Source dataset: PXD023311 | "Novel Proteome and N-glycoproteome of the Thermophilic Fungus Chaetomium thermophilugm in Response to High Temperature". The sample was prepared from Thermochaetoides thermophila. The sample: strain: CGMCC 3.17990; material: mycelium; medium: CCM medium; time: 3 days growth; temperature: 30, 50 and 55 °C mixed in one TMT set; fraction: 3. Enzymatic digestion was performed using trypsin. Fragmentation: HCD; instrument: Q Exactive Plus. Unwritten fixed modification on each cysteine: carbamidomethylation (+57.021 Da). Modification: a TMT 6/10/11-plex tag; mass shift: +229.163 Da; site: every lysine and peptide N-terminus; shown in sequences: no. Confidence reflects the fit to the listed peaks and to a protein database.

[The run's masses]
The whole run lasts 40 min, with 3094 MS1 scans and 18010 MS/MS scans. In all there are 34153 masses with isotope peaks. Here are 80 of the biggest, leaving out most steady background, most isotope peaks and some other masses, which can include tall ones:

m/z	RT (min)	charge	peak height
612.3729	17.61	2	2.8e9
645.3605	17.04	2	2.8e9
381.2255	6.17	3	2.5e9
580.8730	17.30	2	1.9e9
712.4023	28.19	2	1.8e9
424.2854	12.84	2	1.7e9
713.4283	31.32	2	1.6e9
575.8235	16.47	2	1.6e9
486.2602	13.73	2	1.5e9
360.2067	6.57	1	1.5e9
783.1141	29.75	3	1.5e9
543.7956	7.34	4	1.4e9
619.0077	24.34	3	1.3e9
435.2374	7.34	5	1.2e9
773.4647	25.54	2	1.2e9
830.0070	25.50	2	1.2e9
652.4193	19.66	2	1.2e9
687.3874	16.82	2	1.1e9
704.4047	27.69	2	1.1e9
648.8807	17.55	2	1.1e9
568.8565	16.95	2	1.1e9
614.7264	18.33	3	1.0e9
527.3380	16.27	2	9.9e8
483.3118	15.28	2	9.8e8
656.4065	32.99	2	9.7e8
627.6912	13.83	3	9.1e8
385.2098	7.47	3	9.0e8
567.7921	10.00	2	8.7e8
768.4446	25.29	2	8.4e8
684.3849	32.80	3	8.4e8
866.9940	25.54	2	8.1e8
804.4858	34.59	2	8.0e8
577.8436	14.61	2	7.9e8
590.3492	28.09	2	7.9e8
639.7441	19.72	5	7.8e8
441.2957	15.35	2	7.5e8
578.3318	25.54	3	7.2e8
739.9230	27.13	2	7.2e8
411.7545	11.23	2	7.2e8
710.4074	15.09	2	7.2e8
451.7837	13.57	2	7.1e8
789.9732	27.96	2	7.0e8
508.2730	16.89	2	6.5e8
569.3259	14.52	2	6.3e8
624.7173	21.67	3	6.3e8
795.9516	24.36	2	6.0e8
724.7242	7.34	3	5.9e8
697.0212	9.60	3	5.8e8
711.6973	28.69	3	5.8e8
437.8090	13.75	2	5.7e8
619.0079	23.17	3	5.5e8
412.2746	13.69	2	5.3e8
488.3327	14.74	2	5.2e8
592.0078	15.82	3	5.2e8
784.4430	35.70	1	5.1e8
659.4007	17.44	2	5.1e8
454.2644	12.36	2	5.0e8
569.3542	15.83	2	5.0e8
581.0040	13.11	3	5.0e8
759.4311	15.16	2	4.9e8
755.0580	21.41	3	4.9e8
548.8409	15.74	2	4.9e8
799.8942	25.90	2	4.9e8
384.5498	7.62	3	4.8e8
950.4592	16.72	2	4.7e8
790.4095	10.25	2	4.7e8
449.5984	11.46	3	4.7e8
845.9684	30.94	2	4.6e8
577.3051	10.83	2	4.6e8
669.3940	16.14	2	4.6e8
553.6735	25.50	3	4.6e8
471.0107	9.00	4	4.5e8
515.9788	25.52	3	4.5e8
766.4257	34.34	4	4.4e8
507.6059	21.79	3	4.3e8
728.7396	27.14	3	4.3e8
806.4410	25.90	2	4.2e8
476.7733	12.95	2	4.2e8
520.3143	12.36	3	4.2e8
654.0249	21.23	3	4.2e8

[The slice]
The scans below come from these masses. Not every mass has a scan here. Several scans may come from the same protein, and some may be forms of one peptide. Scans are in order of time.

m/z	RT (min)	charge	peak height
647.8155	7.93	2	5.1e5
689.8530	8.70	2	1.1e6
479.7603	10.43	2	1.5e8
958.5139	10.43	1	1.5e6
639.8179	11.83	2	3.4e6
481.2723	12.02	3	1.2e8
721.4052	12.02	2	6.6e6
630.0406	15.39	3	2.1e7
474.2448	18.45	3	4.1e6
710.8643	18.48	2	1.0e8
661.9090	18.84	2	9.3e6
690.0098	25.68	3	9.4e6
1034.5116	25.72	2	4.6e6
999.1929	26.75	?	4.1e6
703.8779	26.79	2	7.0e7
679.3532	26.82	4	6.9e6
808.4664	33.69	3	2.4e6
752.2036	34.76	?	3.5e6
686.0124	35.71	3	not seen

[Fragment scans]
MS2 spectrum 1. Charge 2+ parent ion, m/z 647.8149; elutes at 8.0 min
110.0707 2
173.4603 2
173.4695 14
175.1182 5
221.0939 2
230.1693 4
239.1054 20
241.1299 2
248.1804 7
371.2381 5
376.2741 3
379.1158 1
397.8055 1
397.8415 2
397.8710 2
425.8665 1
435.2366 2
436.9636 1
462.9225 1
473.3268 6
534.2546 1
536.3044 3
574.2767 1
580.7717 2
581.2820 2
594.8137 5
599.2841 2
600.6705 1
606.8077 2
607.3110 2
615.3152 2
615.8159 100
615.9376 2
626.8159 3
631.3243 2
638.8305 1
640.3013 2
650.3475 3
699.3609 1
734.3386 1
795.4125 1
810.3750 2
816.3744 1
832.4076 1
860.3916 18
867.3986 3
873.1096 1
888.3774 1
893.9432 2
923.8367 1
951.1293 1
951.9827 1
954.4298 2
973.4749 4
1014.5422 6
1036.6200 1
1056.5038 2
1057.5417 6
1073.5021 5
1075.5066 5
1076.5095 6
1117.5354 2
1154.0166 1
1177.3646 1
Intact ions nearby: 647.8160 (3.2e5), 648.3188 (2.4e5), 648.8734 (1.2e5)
Assigned peaks:
175.1182 → y1
435.2366 → y3
631.3243 → b4
860.3916 → b6
973.4749 → b7
371.2381 → y3-64
615.8159 → precursor-64^2+
230.1693 → intact tag
Call: GQSENDLM(ox)R
How sure: good

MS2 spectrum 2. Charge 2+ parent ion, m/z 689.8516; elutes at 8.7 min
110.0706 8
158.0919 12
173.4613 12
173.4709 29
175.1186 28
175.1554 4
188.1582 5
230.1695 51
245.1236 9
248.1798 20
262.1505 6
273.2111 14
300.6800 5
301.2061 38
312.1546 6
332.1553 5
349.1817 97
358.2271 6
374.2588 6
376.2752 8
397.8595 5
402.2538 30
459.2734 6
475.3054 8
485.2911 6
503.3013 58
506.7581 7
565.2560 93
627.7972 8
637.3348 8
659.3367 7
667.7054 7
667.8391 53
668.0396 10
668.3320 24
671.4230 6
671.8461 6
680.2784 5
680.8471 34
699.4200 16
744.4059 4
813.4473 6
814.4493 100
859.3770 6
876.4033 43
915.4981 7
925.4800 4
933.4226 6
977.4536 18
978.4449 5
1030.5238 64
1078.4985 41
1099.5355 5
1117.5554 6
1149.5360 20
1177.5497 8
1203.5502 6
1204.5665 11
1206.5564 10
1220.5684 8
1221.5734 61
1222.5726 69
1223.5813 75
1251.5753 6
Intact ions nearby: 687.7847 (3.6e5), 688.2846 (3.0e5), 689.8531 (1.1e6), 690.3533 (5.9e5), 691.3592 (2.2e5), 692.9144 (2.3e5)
Assigned peaks:
175.1186 → y1
262.1505 → y2
349.1817 → y3
565.2560 → y5
680.2784 → y6
876.4033 → y8
977.4536 → y9
1078.4985 → y10
301.2061 → b1
402.2538 → b2
503.3013 → b3
699.4200 → b5
814.4493 → b6
915.4981 → b7
1030.5238 → b8
1117.5554 → b9
158.0919 → y1-17
245.1236 → y2-17
332.1553 → y3-17
859.3770 → y8-17
485.2911 → b3-18
1099.5355 → b9-18
273.2111 → a1
374.2588 → a2
475.3054 → a3
671.4230 → a5
680.8471 → precursor-18^2+
312.1546 → int. PVD
230.1695 → intact tag
Call: ATTPVDTDSSR
How sure: firm

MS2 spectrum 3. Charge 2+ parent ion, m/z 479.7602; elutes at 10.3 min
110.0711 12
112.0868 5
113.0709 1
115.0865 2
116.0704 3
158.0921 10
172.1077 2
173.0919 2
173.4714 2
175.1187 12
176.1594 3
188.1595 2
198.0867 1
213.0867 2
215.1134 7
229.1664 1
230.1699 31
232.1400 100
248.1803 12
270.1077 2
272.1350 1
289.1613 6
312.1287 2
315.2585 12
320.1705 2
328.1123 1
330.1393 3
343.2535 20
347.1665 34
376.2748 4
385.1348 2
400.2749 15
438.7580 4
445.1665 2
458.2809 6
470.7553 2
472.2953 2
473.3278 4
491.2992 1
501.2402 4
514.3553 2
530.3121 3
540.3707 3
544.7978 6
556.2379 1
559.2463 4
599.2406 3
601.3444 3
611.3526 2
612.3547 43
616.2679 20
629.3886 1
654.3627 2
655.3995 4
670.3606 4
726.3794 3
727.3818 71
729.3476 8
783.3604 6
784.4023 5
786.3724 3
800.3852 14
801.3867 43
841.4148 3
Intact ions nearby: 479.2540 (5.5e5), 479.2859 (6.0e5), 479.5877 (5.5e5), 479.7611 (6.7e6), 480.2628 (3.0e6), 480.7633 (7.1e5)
Assigned peaks:
175.1187 → y1
232.1400 → y2
347.1665 → y3
559.2463 → y5
616.2679 → y6
343.2535 → b1
400.2749 → b2
612.3547 → b4
727.3818 → b5
784.4023 → b6
158.0921 → y1-17
215.1134 → y2-17
330.1393 → y3-17
445.1665 → y4-17
599.2406 → y6-17
315.2585 → a1
470.7553 → precursor-18^2+
213.0867 → int. PD
270.1077 → int. GPD
328.1123 → int. PDD
385.1348 → int. GPDD
112.0868 → R-17 immonium
230.1699 → intact tag
Call: LGPDDGR
How sure: firm

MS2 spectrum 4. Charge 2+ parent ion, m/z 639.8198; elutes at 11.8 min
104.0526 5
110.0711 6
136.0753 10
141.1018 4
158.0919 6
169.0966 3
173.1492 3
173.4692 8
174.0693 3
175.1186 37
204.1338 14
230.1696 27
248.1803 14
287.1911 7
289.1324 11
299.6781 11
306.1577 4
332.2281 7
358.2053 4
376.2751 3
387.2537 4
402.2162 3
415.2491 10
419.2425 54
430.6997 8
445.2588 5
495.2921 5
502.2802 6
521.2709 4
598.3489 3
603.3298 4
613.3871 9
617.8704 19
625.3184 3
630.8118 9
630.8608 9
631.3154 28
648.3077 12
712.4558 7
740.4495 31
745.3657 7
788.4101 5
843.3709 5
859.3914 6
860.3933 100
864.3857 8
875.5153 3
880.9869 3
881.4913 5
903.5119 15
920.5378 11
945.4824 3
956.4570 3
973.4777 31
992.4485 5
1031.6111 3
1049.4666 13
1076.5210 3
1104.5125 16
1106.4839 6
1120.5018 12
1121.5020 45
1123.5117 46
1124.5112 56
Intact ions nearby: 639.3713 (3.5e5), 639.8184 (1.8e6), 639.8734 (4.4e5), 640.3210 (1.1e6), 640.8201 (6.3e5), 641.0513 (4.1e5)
Relative to scan 1, the neutral mass is about 15.99 Da lighter. Recurring here: scan 1's b6, b7 and y1. Moved by the same mass: that scan's y3 to 419.2425.
Assigned peaks:
175.1186 → y1
306.1577 → y2
419.2425 → y3
648.3077 → y5
864.3857 → y7
992.4485 → y8
287.1911 → b1
415.2491 → b2
502.2802 → b3
745.3657 → b5
860.3933 → b6
973.4777 → b7
1104.5125 → b8
158.0919 → y1-17
289.1324 → y2-17
402.2162 → y3-17
843.3709 → b6-17
956.4570 → b7-17
387.2537 → a2
945.4824 → a7
1076.5210 → a8
630.8118 → precursor-18^2+
104.0526 → M immonium
230.1696 → intact tag
Call: GQSENDLMR
How sure: firm

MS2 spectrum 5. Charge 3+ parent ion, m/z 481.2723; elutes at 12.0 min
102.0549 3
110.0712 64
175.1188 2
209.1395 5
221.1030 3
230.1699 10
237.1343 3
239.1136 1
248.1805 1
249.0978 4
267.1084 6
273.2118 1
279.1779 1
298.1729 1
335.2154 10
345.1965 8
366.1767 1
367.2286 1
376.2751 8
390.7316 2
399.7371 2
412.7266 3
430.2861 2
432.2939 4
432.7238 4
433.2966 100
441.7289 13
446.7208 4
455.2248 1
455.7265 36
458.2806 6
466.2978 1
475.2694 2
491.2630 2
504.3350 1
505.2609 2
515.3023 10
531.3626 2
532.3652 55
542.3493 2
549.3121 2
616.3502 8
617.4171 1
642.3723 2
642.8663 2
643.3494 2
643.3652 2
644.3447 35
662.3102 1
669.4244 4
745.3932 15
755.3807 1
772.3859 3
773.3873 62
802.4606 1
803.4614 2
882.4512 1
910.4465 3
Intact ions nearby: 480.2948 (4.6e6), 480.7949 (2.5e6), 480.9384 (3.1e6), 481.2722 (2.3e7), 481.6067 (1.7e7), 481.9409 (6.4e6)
Assigned peaks:
376.2751 → y1
433.2966 → y2
532.3652 → y3
669.4244 → y4
335.2154 → y4^2+
399.7371 → y5^2+
549.3121 → y8^2+
345.1965 → b1
458.2806 → b2
515.3023 → b3
644.3447 → b4
773.3873 → b5
910.4465 → b6
455.7265 → b6^2+
505.2609 → b7^2+
390.7316 → y5-18^2+
755.3807 → b5-18
446.7208 → b6-18^2+
430.2861 → a2
616.3502 → a4
745.3932 → a5
882.4512 → a6
475.2694 → precursor-18^3+
209.1395 → int. HV-28
237.1343 → int. HV
239.1136 → int. EH-28
249.0978 → int. EH-18
267.1084 → int. EH
366.1767 → int. EHV
102.0549 → E immonium
110.0712 → H immonium
230.1699 → intact tag
Call: DIGEEHVGK
How sure: firm

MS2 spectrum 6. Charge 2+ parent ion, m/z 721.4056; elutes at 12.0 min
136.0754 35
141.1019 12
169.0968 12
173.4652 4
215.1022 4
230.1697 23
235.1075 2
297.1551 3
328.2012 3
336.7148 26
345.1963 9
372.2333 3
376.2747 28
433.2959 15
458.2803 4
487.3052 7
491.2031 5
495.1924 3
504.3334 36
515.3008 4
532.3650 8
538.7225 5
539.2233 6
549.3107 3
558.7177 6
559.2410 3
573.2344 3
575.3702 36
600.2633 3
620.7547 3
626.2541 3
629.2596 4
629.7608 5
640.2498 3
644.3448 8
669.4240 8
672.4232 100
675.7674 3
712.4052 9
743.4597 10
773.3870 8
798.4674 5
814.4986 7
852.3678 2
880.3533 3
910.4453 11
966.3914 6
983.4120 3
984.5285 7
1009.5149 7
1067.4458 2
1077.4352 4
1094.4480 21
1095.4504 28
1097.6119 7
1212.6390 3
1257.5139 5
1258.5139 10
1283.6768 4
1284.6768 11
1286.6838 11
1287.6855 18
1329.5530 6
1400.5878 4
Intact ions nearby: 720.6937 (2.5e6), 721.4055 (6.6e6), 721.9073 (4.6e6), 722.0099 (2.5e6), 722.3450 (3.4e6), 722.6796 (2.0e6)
The same neutral mass as scan 5, at another charge and at about the same time. Recurring here: that scan's b4, b5, b6, y1, y2, y3, y4 and y8^2+.
Assigned peaks:
376.2747 → y1
433.2959 → y2
532.3650 → y3
669.4240 → y4
798.4674 → y5
984.5285 → y7
1097.6119 → y8
549.3107 → y8^2+
345.1963 → b1
458.2803 → b2
515.3008 → b3
644.3448 → b4
773.3870 → b5
910.4453 → b6
1009.5149 → b7
487.3052 → a3
712.4052 → precursor-18^2+
230.1697 → intact tag
Call: DIGEEHVGK
How sure: firm

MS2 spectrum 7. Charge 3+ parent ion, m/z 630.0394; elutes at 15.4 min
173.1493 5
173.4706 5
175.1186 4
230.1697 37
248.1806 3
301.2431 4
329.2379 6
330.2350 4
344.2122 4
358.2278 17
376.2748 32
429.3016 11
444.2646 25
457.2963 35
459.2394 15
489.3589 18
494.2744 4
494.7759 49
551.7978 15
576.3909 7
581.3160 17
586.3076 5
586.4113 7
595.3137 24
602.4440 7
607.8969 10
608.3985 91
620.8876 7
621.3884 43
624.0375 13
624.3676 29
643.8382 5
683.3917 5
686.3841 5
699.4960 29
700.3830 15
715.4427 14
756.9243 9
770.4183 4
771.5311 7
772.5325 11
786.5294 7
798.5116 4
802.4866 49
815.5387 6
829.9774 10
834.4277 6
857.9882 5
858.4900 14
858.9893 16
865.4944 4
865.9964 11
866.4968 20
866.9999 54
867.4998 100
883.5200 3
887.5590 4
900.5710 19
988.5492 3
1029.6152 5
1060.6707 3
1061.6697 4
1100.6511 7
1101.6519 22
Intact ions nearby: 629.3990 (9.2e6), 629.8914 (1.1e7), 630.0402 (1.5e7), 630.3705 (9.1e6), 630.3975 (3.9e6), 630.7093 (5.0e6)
Assigned peaks:
376.2748 → y1
489.3589 → y2
602.4440 → y3
699.4960 → y4
786.5294 → y5
900.5710 → y6
715.4427 → y9^2+
344.2122 → b1
459.2394 → b2
988.5492 → b5
494.7759 → b5^2+
551.7978 → b6^2+
595.3137 → b7^2+
643.8382 → b8^2+
700.3830 → b9^2+
756.9243 → b10^2+
586.3076 → b7-18^2+
624.0375 → precursor-18^3+
624.3676 → precursor-17^3+
230.1697 → intact tag
Call: NDKGDNSPLLK
How sure: firm
Apparently also in the isolation window: GAVPESIK, 2+, precursor 629.89. Ions: b2 358.2278, b3 457.2963, y3 576.3909, b5 683.3917, b6 770.4183, y5 802.4866

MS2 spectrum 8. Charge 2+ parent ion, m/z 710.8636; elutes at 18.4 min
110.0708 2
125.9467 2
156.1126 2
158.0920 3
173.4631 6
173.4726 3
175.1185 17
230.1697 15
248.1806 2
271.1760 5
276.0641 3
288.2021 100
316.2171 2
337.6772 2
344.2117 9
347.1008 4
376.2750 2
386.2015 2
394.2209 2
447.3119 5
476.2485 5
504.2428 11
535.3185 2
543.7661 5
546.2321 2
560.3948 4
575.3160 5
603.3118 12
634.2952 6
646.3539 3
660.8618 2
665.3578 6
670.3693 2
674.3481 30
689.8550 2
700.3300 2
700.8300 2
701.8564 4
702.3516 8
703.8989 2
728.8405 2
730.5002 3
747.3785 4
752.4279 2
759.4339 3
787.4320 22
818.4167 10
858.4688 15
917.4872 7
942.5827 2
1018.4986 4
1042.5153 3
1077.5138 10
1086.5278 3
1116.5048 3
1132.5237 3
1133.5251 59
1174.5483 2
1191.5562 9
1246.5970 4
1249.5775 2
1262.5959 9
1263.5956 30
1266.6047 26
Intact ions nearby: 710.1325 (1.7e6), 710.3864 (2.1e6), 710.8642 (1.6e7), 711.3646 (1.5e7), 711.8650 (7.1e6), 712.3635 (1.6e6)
Assigned peaks:
175.1185 → y1
288.2021 → y2
634.2952 → y5
747.3785 → y6
818.4167 → y7
917.4872 → y8
1077.5138 → y9
344.2117 → b1
504.2428 → b2
603.3118 → b3
674.3481 → b4
787.4320 → b5
858.4688 → b6
1018.4986 → b7
1133.5251 → b8
158.0920 → y1-17
271.1760 → y2-17
386.2015 → y3-17
546.2321 → y4-17
1116.5048 → b8-17
316.2171 → a1
476.2485 → a2
575.3160 → a3
646.3539 → a4
759.4339 → a5
701.8564 → precursor-18^2+
702.3516 → precursor-17^2+
276.0641 → int. CD
347.1008 → int. ACD
230.1697 → intact tag
Call: NCVAIACDLR
How sure: firm

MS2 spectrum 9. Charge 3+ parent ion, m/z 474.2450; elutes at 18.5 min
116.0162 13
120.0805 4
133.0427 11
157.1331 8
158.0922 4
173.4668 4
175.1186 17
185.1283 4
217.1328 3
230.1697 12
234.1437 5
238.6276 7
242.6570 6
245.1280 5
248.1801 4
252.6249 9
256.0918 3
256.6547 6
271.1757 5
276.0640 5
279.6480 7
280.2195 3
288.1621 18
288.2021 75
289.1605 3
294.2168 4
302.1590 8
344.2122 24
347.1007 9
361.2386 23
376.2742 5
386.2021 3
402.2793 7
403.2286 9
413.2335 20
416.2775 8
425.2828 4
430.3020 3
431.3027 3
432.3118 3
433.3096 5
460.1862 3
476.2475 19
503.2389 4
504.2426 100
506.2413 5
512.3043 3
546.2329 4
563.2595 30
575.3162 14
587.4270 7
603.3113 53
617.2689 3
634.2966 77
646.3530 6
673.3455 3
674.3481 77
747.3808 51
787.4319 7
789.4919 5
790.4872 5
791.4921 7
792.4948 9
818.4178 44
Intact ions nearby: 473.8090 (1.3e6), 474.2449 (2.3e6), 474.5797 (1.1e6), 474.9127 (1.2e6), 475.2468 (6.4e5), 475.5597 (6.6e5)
The same neutral mass as scan 8, at another charge and at about the same time. The peaks in common include scan 8's b3, b4, b5, y1, y2, y5, y6 and y7.
Assigned peaks:
175.1186 → y1
288.2021 → y2
403.2286 → y3
563.2595 → y4
634.2966 → y5
747.3808 → y6
818.4178 → y7
344.2122 → b1
504.2426 → b2
603.3113 → b3
674.3481 → b4
787.4319 → b5
158.0922 → y1-17
271.1757 → y2-17
386.2021 → y3-17
546.2329 → y4-17
617.2689 → y5-17
476.2475 → a2
575.3162 → a3
646.3530 → a4
157.1331 → int. AI-28
185.1283 → int. AI
276.0640 → int. CD
347.1007 → int. ACD
460.1862 → int. IACD
133.0427 → C(cam) immonium
230.1697 → intact tag
Call: NCVAIACDLR
How sure: firm

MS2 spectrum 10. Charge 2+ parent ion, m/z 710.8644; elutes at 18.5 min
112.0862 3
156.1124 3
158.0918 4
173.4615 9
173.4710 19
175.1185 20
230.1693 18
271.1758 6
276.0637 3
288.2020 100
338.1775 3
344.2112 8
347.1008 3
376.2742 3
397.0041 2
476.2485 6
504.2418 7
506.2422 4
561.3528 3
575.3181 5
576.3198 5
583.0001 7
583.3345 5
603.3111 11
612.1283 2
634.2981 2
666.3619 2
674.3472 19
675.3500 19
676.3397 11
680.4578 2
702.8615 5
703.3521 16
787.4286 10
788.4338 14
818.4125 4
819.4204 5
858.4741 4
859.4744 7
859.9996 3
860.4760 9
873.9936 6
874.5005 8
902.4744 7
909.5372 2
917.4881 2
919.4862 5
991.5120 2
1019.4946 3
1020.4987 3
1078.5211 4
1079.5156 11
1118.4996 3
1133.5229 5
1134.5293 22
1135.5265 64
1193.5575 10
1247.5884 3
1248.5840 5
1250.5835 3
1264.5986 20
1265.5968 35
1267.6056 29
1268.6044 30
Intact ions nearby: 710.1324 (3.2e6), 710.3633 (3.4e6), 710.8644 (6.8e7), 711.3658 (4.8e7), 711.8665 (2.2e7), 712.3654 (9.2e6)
The same neutral mass as scan 9, at another charge and at about the same time. The peaks in common include that scan's b2, b3, b4, b5, y1, y2, y5 and y7.
Assigned peaks:
175.1185 → y1
288.2020 → y2
634.2981 → y5
818.4125 → y7
917.4881 → y8
344.2112 → b1
504.2418 → b2
603.3111 → b3
674.3472 → b4
787.4286 → b5
858.4741 → b6
1133.5229 → b8
158.0918 → y1-17
271.1758 → y2-17
476.2485 → a2
575.3181 → a3
347.1008 → int. ACD
112.0862 → R-17 immonium
230.1693 → intact tag
Call: NCVAIACDLR
How sure: firm

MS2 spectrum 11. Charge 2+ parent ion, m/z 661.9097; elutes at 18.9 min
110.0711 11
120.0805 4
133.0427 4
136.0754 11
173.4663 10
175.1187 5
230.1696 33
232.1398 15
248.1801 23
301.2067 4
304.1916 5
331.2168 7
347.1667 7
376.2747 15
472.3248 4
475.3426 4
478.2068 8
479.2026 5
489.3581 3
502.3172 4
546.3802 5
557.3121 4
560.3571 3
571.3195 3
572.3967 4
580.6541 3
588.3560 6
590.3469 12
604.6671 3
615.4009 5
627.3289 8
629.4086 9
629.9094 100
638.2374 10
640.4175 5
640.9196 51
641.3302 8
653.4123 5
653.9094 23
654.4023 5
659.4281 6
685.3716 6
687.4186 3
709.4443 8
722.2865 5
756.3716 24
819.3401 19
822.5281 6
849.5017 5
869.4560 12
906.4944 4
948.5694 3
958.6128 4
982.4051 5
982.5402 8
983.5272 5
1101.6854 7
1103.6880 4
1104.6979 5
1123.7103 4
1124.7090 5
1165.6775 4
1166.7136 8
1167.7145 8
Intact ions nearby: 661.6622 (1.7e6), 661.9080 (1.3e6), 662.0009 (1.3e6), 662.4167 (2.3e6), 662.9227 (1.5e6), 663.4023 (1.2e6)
Assigned peaks:
376.2747 → y1
489.3581 → y2
301.2067 → b1
588.3560 → b4
687.4186 → b5
572.3967 → y3-64
958.6128 → y7-64
560.3571 → a4
659.4281 → a5
629.9094 → precursor-64^2+
230.1696 → intact tag
Call: ATSVVM(ox)LK
How sure: good

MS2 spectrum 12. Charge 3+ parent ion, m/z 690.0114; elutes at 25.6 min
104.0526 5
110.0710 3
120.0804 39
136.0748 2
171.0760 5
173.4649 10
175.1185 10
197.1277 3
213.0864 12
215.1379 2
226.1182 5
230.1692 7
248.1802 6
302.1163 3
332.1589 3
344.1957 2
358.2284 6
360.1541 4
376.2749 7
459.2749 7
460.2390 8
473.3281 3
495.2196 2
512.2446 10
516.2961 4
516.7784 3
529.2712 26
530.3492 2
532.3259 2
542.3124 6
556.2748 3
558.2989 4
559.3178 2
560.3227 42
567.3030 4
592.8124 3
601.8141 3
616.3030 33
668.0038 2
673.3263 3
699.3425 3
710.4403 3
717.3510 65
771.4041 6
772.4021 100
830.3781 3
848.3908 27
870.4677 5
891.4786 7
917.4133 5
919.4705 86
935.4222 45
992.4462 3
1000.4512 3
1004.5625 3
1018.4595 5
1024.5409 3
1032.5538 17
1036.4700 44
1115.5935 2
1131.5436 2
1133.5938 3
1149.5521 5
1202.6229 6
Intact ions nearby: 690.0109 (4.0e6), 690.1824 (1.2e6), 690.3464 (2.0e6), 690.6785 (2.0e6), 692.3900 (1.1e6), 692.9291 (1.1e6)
Assigned peaks:
175.1185 → y1
529.2712 → y4
616.3030 → y5
717.3510 → y6
848.3908 → y7
935.4222 → y8
1036.4700 → y9
1149.5521 → y10
358.2284 → b1
459.2749 → b2
560.3227 → b3
772.4021 → b5
919.4705 → b6
1032.5538 → b7
1133.5938 → b8
512.2446 → y4-17
699.3425 → y6-18
830.3781 → y7-18
917.4133 → y8-18
1018.4595 → y9-18
1131.5436 → y10-18
542.3124 → b3-18
1115.5935 → b8-18
1202.6229 → b9-18
532.3259 → a3
891.4786 → a6
1004.5625 → a7
197.1277 → int. LT-18
213.0864 → int. PD
215.1379 → int. LT
226.1182 → int. PQ
360.1541 → int. PDF
104.0526 → M immonium
120.0804 → F immonium
230.1692 → intact tag
Call: QTTPDFLTSMTSPQER
How sure: firm

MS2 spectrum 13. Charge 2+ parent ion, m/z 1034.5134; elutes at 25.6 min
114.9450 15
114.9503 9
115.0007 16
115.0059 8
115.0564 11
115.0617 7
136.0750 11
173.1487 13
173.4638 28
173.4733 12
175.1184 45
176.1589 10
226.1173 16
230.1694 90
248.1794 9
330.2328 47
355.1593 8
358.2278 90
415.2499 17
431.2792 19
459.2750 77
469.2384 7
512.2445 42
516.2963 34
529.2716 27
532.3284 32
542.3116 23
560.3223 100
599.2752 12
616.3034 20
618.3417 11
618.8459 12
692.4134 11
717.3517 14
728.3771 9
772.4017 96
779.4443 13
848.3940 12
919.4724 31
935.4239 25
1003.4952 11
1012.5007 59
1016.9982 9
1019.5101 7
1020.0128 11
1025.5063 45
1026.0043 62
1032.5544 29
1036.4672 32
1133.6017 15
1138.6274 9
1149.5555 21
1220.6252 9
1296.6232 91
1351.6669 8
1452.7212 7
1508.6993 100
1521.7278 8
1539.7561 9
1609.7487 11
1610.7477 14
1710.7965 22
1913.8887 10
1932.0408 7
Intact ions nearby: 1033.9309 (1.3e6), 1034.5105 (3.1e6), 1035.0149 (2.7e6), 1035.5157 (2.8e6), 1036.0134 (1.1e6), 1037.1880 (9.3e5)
The same neutral mass as scan 12, at another charge and at about the same time. Shared peaks include that scan's y1, y4, y5, y6, y7, y8, y9 and y10.
Assigned peaks:
175.1184 → y1
529.2716 → y4
616.3034 → y5
717.3517 → y6
848.3940 → y7
935.4239 → y8
1036.4672 → y9
1149.5555 → y10
1296.6232 → y11
1508.6993 → y13
1609.7487 → y14
1710.7965 → y15
358.2278 → b1
459.2750 → b2
560.3223 → b3
772.4017 → b5
919.4724 → b6
1032.5544 → b7
1133.6017 → b8
1220.6252 → b9
1351.6669 → b10
1452.7212 → b11
1539.7561 → b12
512.2445 → y4-17
599.2752 → y5-17
542.3116 → b3-18
330.2328 → a1
431.2792 → a2
532.3284 → a3
1025.5063 → precursor-18^2+
1026.0043 → precursor-17^2+
226.1173 → int. PQ
355.1593 → int. PQE
230.1694 → intact tag
1610.7477 → y14 M+1
Call: QTTPDFLTSMTSPQER
How sure: firm

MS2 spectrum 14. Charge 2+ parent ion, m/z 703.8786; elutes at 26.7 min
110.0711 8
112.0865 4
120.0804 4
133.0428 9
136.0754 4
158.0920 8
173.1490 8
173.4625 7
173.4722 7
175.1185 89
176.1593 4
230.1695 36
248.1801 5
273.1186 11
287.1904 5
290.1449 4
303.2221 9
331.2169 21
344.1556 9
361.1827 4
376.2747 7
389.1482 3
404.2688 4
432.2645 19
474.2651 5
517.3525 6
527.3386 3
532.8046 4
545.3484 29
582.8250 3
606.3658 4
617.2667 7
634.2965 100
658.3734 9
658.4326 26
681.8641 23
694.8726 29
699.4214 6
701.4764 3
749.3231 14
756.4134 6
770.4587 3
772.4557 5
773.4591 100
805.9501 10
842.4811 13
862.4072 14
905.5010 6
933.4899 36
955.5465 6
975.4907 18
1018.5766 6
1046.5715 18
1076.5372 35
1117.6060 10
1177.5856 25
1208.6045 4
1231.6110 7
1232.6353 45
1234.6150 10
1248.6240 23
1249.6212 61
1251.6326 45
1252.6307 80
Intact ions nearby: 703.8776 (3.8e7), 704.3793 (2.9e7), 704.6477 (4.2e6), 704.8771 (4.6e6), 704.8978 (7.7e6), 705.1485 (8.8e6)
Assigned peaks:
175.1185 → y1
290.1449 → y2
361.1827 → y3
474.2651 → y4
634.2965 → y5
749.3231 → y6
862.4072 → y7
975.4907 → y8
1076.5372 → y9
331.2169 → b1
432.2645 → b2
545.3484 → b3
658.4326 → b4
773.4591 → b5
933.4899 → b6
1046.5715 → b7
1117.6060 → b8
1232.6353 → b9
158.0920 → y1-17
273.1186 → y2-17
344.1556 → y3-17
617.2667 → y5-17
527.3386 → b3-18
303.2221 → a1
404.2688 → a2
517.3525 → a3
1018.5766 → a7
694.8726 → precursor-18^2+
389.1482 → int. LDC
112.0865 → R-17 immonium
133.0428 → C(cam) immonium
230.1695 → intact tag
Call: TTLLDCLADR
How sure: firm

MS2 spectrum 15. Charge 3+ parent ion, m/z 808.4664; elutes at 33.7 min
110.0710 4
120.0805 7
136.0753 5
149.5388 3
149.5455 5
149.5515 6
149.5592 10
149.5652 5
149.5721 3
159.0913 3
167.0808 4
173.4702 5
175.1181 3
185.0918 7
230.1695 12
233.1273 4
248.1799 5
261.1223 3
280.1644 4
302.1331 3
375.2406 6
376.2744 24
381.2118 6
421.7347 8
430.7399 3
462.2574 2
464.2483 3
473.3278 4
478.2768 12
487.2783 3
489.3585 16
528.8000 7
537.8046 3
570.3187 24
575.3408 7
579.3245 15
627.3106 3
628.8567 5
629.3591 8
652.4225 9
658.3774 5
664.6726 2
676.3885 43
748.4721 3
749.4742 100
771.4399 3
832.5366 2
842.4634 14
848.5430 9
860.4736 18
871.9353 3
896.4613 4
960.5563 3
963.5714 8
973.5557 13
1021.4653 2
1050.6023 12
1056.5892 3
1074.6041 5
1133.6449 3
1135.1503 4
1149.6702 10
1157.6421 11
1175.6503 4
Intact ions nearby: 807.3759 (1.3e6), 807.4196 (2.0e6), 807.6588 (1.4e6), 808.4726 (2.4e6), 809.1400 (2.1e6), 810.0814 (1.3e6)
Assigned peaks:
376.2744 → y1
489.3585 → y2
652.4225 → y3
749.4742 → y4
375.2406 → y4^2+
848.5430 → y5
963.5714 → y6
1050.6023 → y7
1149.6702 → y8
462.2574 → b2
575.3408 → b3
676.3885 → b4
860.4736 → b6
973.5557 → b7
1074.6041 → b8
1175.6503 → b9
658.3774 → b4-18
842.4634 → b6-18
1056.5892 → b8-18
1157.6421 → b9-18
167.0808 → int. PS-18
185.0918 → int. PS
233.1273 → int. PY-28
261.1223 → int. PY
302.1331 → int. VSD
136.0753 → Y immonium
230.1695 → intact tag
Call: MTITPSLTTVVSDVPYLK
How sure: firm

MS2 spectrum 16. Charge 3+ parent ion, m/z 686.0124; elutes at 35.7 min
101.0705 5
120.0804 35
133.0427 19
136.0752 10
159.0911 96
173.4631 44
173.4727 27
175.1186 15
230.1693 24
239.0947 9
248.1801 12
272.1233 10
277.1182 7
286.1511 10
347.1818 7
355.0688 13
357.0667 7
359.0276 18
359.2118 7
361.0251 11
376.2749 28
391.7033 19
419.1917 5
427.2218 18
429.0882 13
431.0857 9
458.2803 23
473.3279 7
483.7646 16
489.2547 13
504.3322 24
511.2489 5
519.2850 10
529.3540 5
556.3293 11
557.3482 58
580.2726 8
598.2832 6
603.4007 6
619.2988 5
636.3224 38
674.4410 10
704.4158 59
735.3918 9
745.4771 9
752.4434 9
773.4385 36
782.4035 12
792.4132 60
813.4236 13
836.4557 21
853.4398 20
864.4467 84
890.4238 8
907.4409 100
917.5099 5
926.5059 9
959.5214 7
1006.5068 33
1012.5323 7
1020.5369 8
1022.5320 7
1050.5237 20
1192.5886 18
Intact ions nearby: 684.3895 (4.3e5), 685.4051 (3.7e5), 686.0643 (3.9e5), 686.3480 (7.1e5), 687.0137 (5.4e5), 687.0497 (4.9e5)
Assigned peaks:
175.1186 → y1
489.2547 → y3
636.3224 → y4
735.3918 → y5
792.4132 → y6
907.4409 → y7
1006.5068 → y8
1192.5886 → y9
359.2118 → b1
458.2803 → b2
557.3482 → b3
704.4158 → b4
864.4467 → b5
1050.5237 → b6
286.1511 → y2-17
619.2988 → y4-17
529.3540 → a3
836.4557 → a5
1022.5320 → a6
272.1233 → int. VDG
419.1917 → int. DGVF
101.0705 → Q immonium
120.0804 → F immonium
133.0427 → C(cam) immonium
159.0911 → W immonium
230.1693 → intact tag
Call: EVVFCWVDGVFWQR
How sure: firm

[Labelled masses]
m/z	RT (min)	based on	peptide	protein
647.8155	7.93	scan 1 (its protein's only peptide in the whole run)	GQSENDLM(ox)R	Uncharacterized protein (G0SGQ9) (rests on one peptide)
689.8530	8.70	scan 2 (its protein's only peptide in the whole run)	ATTPVDTDSSR	SWM histone demethylase complex-like protein (G0SCM4) (rests on one peptide)
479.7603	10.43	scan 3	LGPDDGR	Cellobiose dehydrogenase-like protein (G0S434)
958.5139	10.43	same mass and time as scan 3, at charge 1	LGPDDGR	Cellobiose dehydrogenase-like protein (G0S434)
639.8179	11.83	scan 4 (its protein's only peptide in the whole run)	GQSENDLMR	Uncharacterized protein (G0SGQ9) (rests on one peptide)
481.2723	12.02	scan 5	DIGEEHVGK	Probable aspartate--tRNA ligase, cytoplasmic (G0S1S7)
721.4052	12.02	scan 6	DIGEEHVGK	Probable aspartate--tRNA ligase, cytoplasmic (G0S1S7)
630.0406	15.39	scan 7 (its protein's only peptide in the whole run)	NDKGDNSPLLK	chitinase (G0S1A4) (rests on one peptide)
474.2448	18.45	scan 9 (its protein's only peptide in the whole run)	NCVAIACDLR	Proteasome subunit beta (G0SBN3) (rests on one peptide)
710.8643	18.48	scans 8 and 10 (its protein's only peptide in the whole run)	NCVAIACDLR	Proteasome subunit beta (G0SBN3) (rests on one peptide)
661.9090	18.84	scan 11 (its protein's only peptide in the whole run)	ATSVVM(ox)LK	H/ACA ribonucleoprotein complex subunit 2 (G0SEE5) (rests on one peptide)
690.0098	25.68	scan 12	QTTPDFLTSMTSPQER	Putative ATP-binding cassette (ABC) transporter protein (G0S9N5)
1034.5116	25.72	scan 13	QTTPDFLTSMTSPQER	Putative ATP-binding cassette (ABC) transporter protein (G0S9N5)
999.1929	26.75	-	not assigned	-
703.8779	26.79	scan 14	TTLLDCLADR	Putative ATP-binding cassette (ABC) transporter protein (G0S9N5)
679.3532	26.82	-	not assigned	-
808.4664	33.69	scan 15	MTITPSLTTVVSDVPYLK	Cellobiose dehydrogenase-like protein (G0S434)
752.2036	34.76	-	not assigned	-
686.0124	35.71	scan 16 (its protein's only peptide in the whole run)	EVVFCWVDGVFWQR	Thioredoxin domain-containing protein (G0S8L0) (rests on one peptide)

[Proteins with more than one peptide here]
- Scans 3 and 15: 2 peptides of Cellobiose dehydrogenase-like protein (CTHT_0022390, G0S434, Chaetomium thermophilum). These scans cover residues 653-670 and 731-737 of its 832 residues.
- Scans 12, 13 and 14: 2 peptides of Putative ATP-binding cassette (ABC) transporter protein (CTHT_0046530, G0S9N5, Chaetomium thermophilum). These scans cover residues 452-467 and 950-959 of its 1552 residues.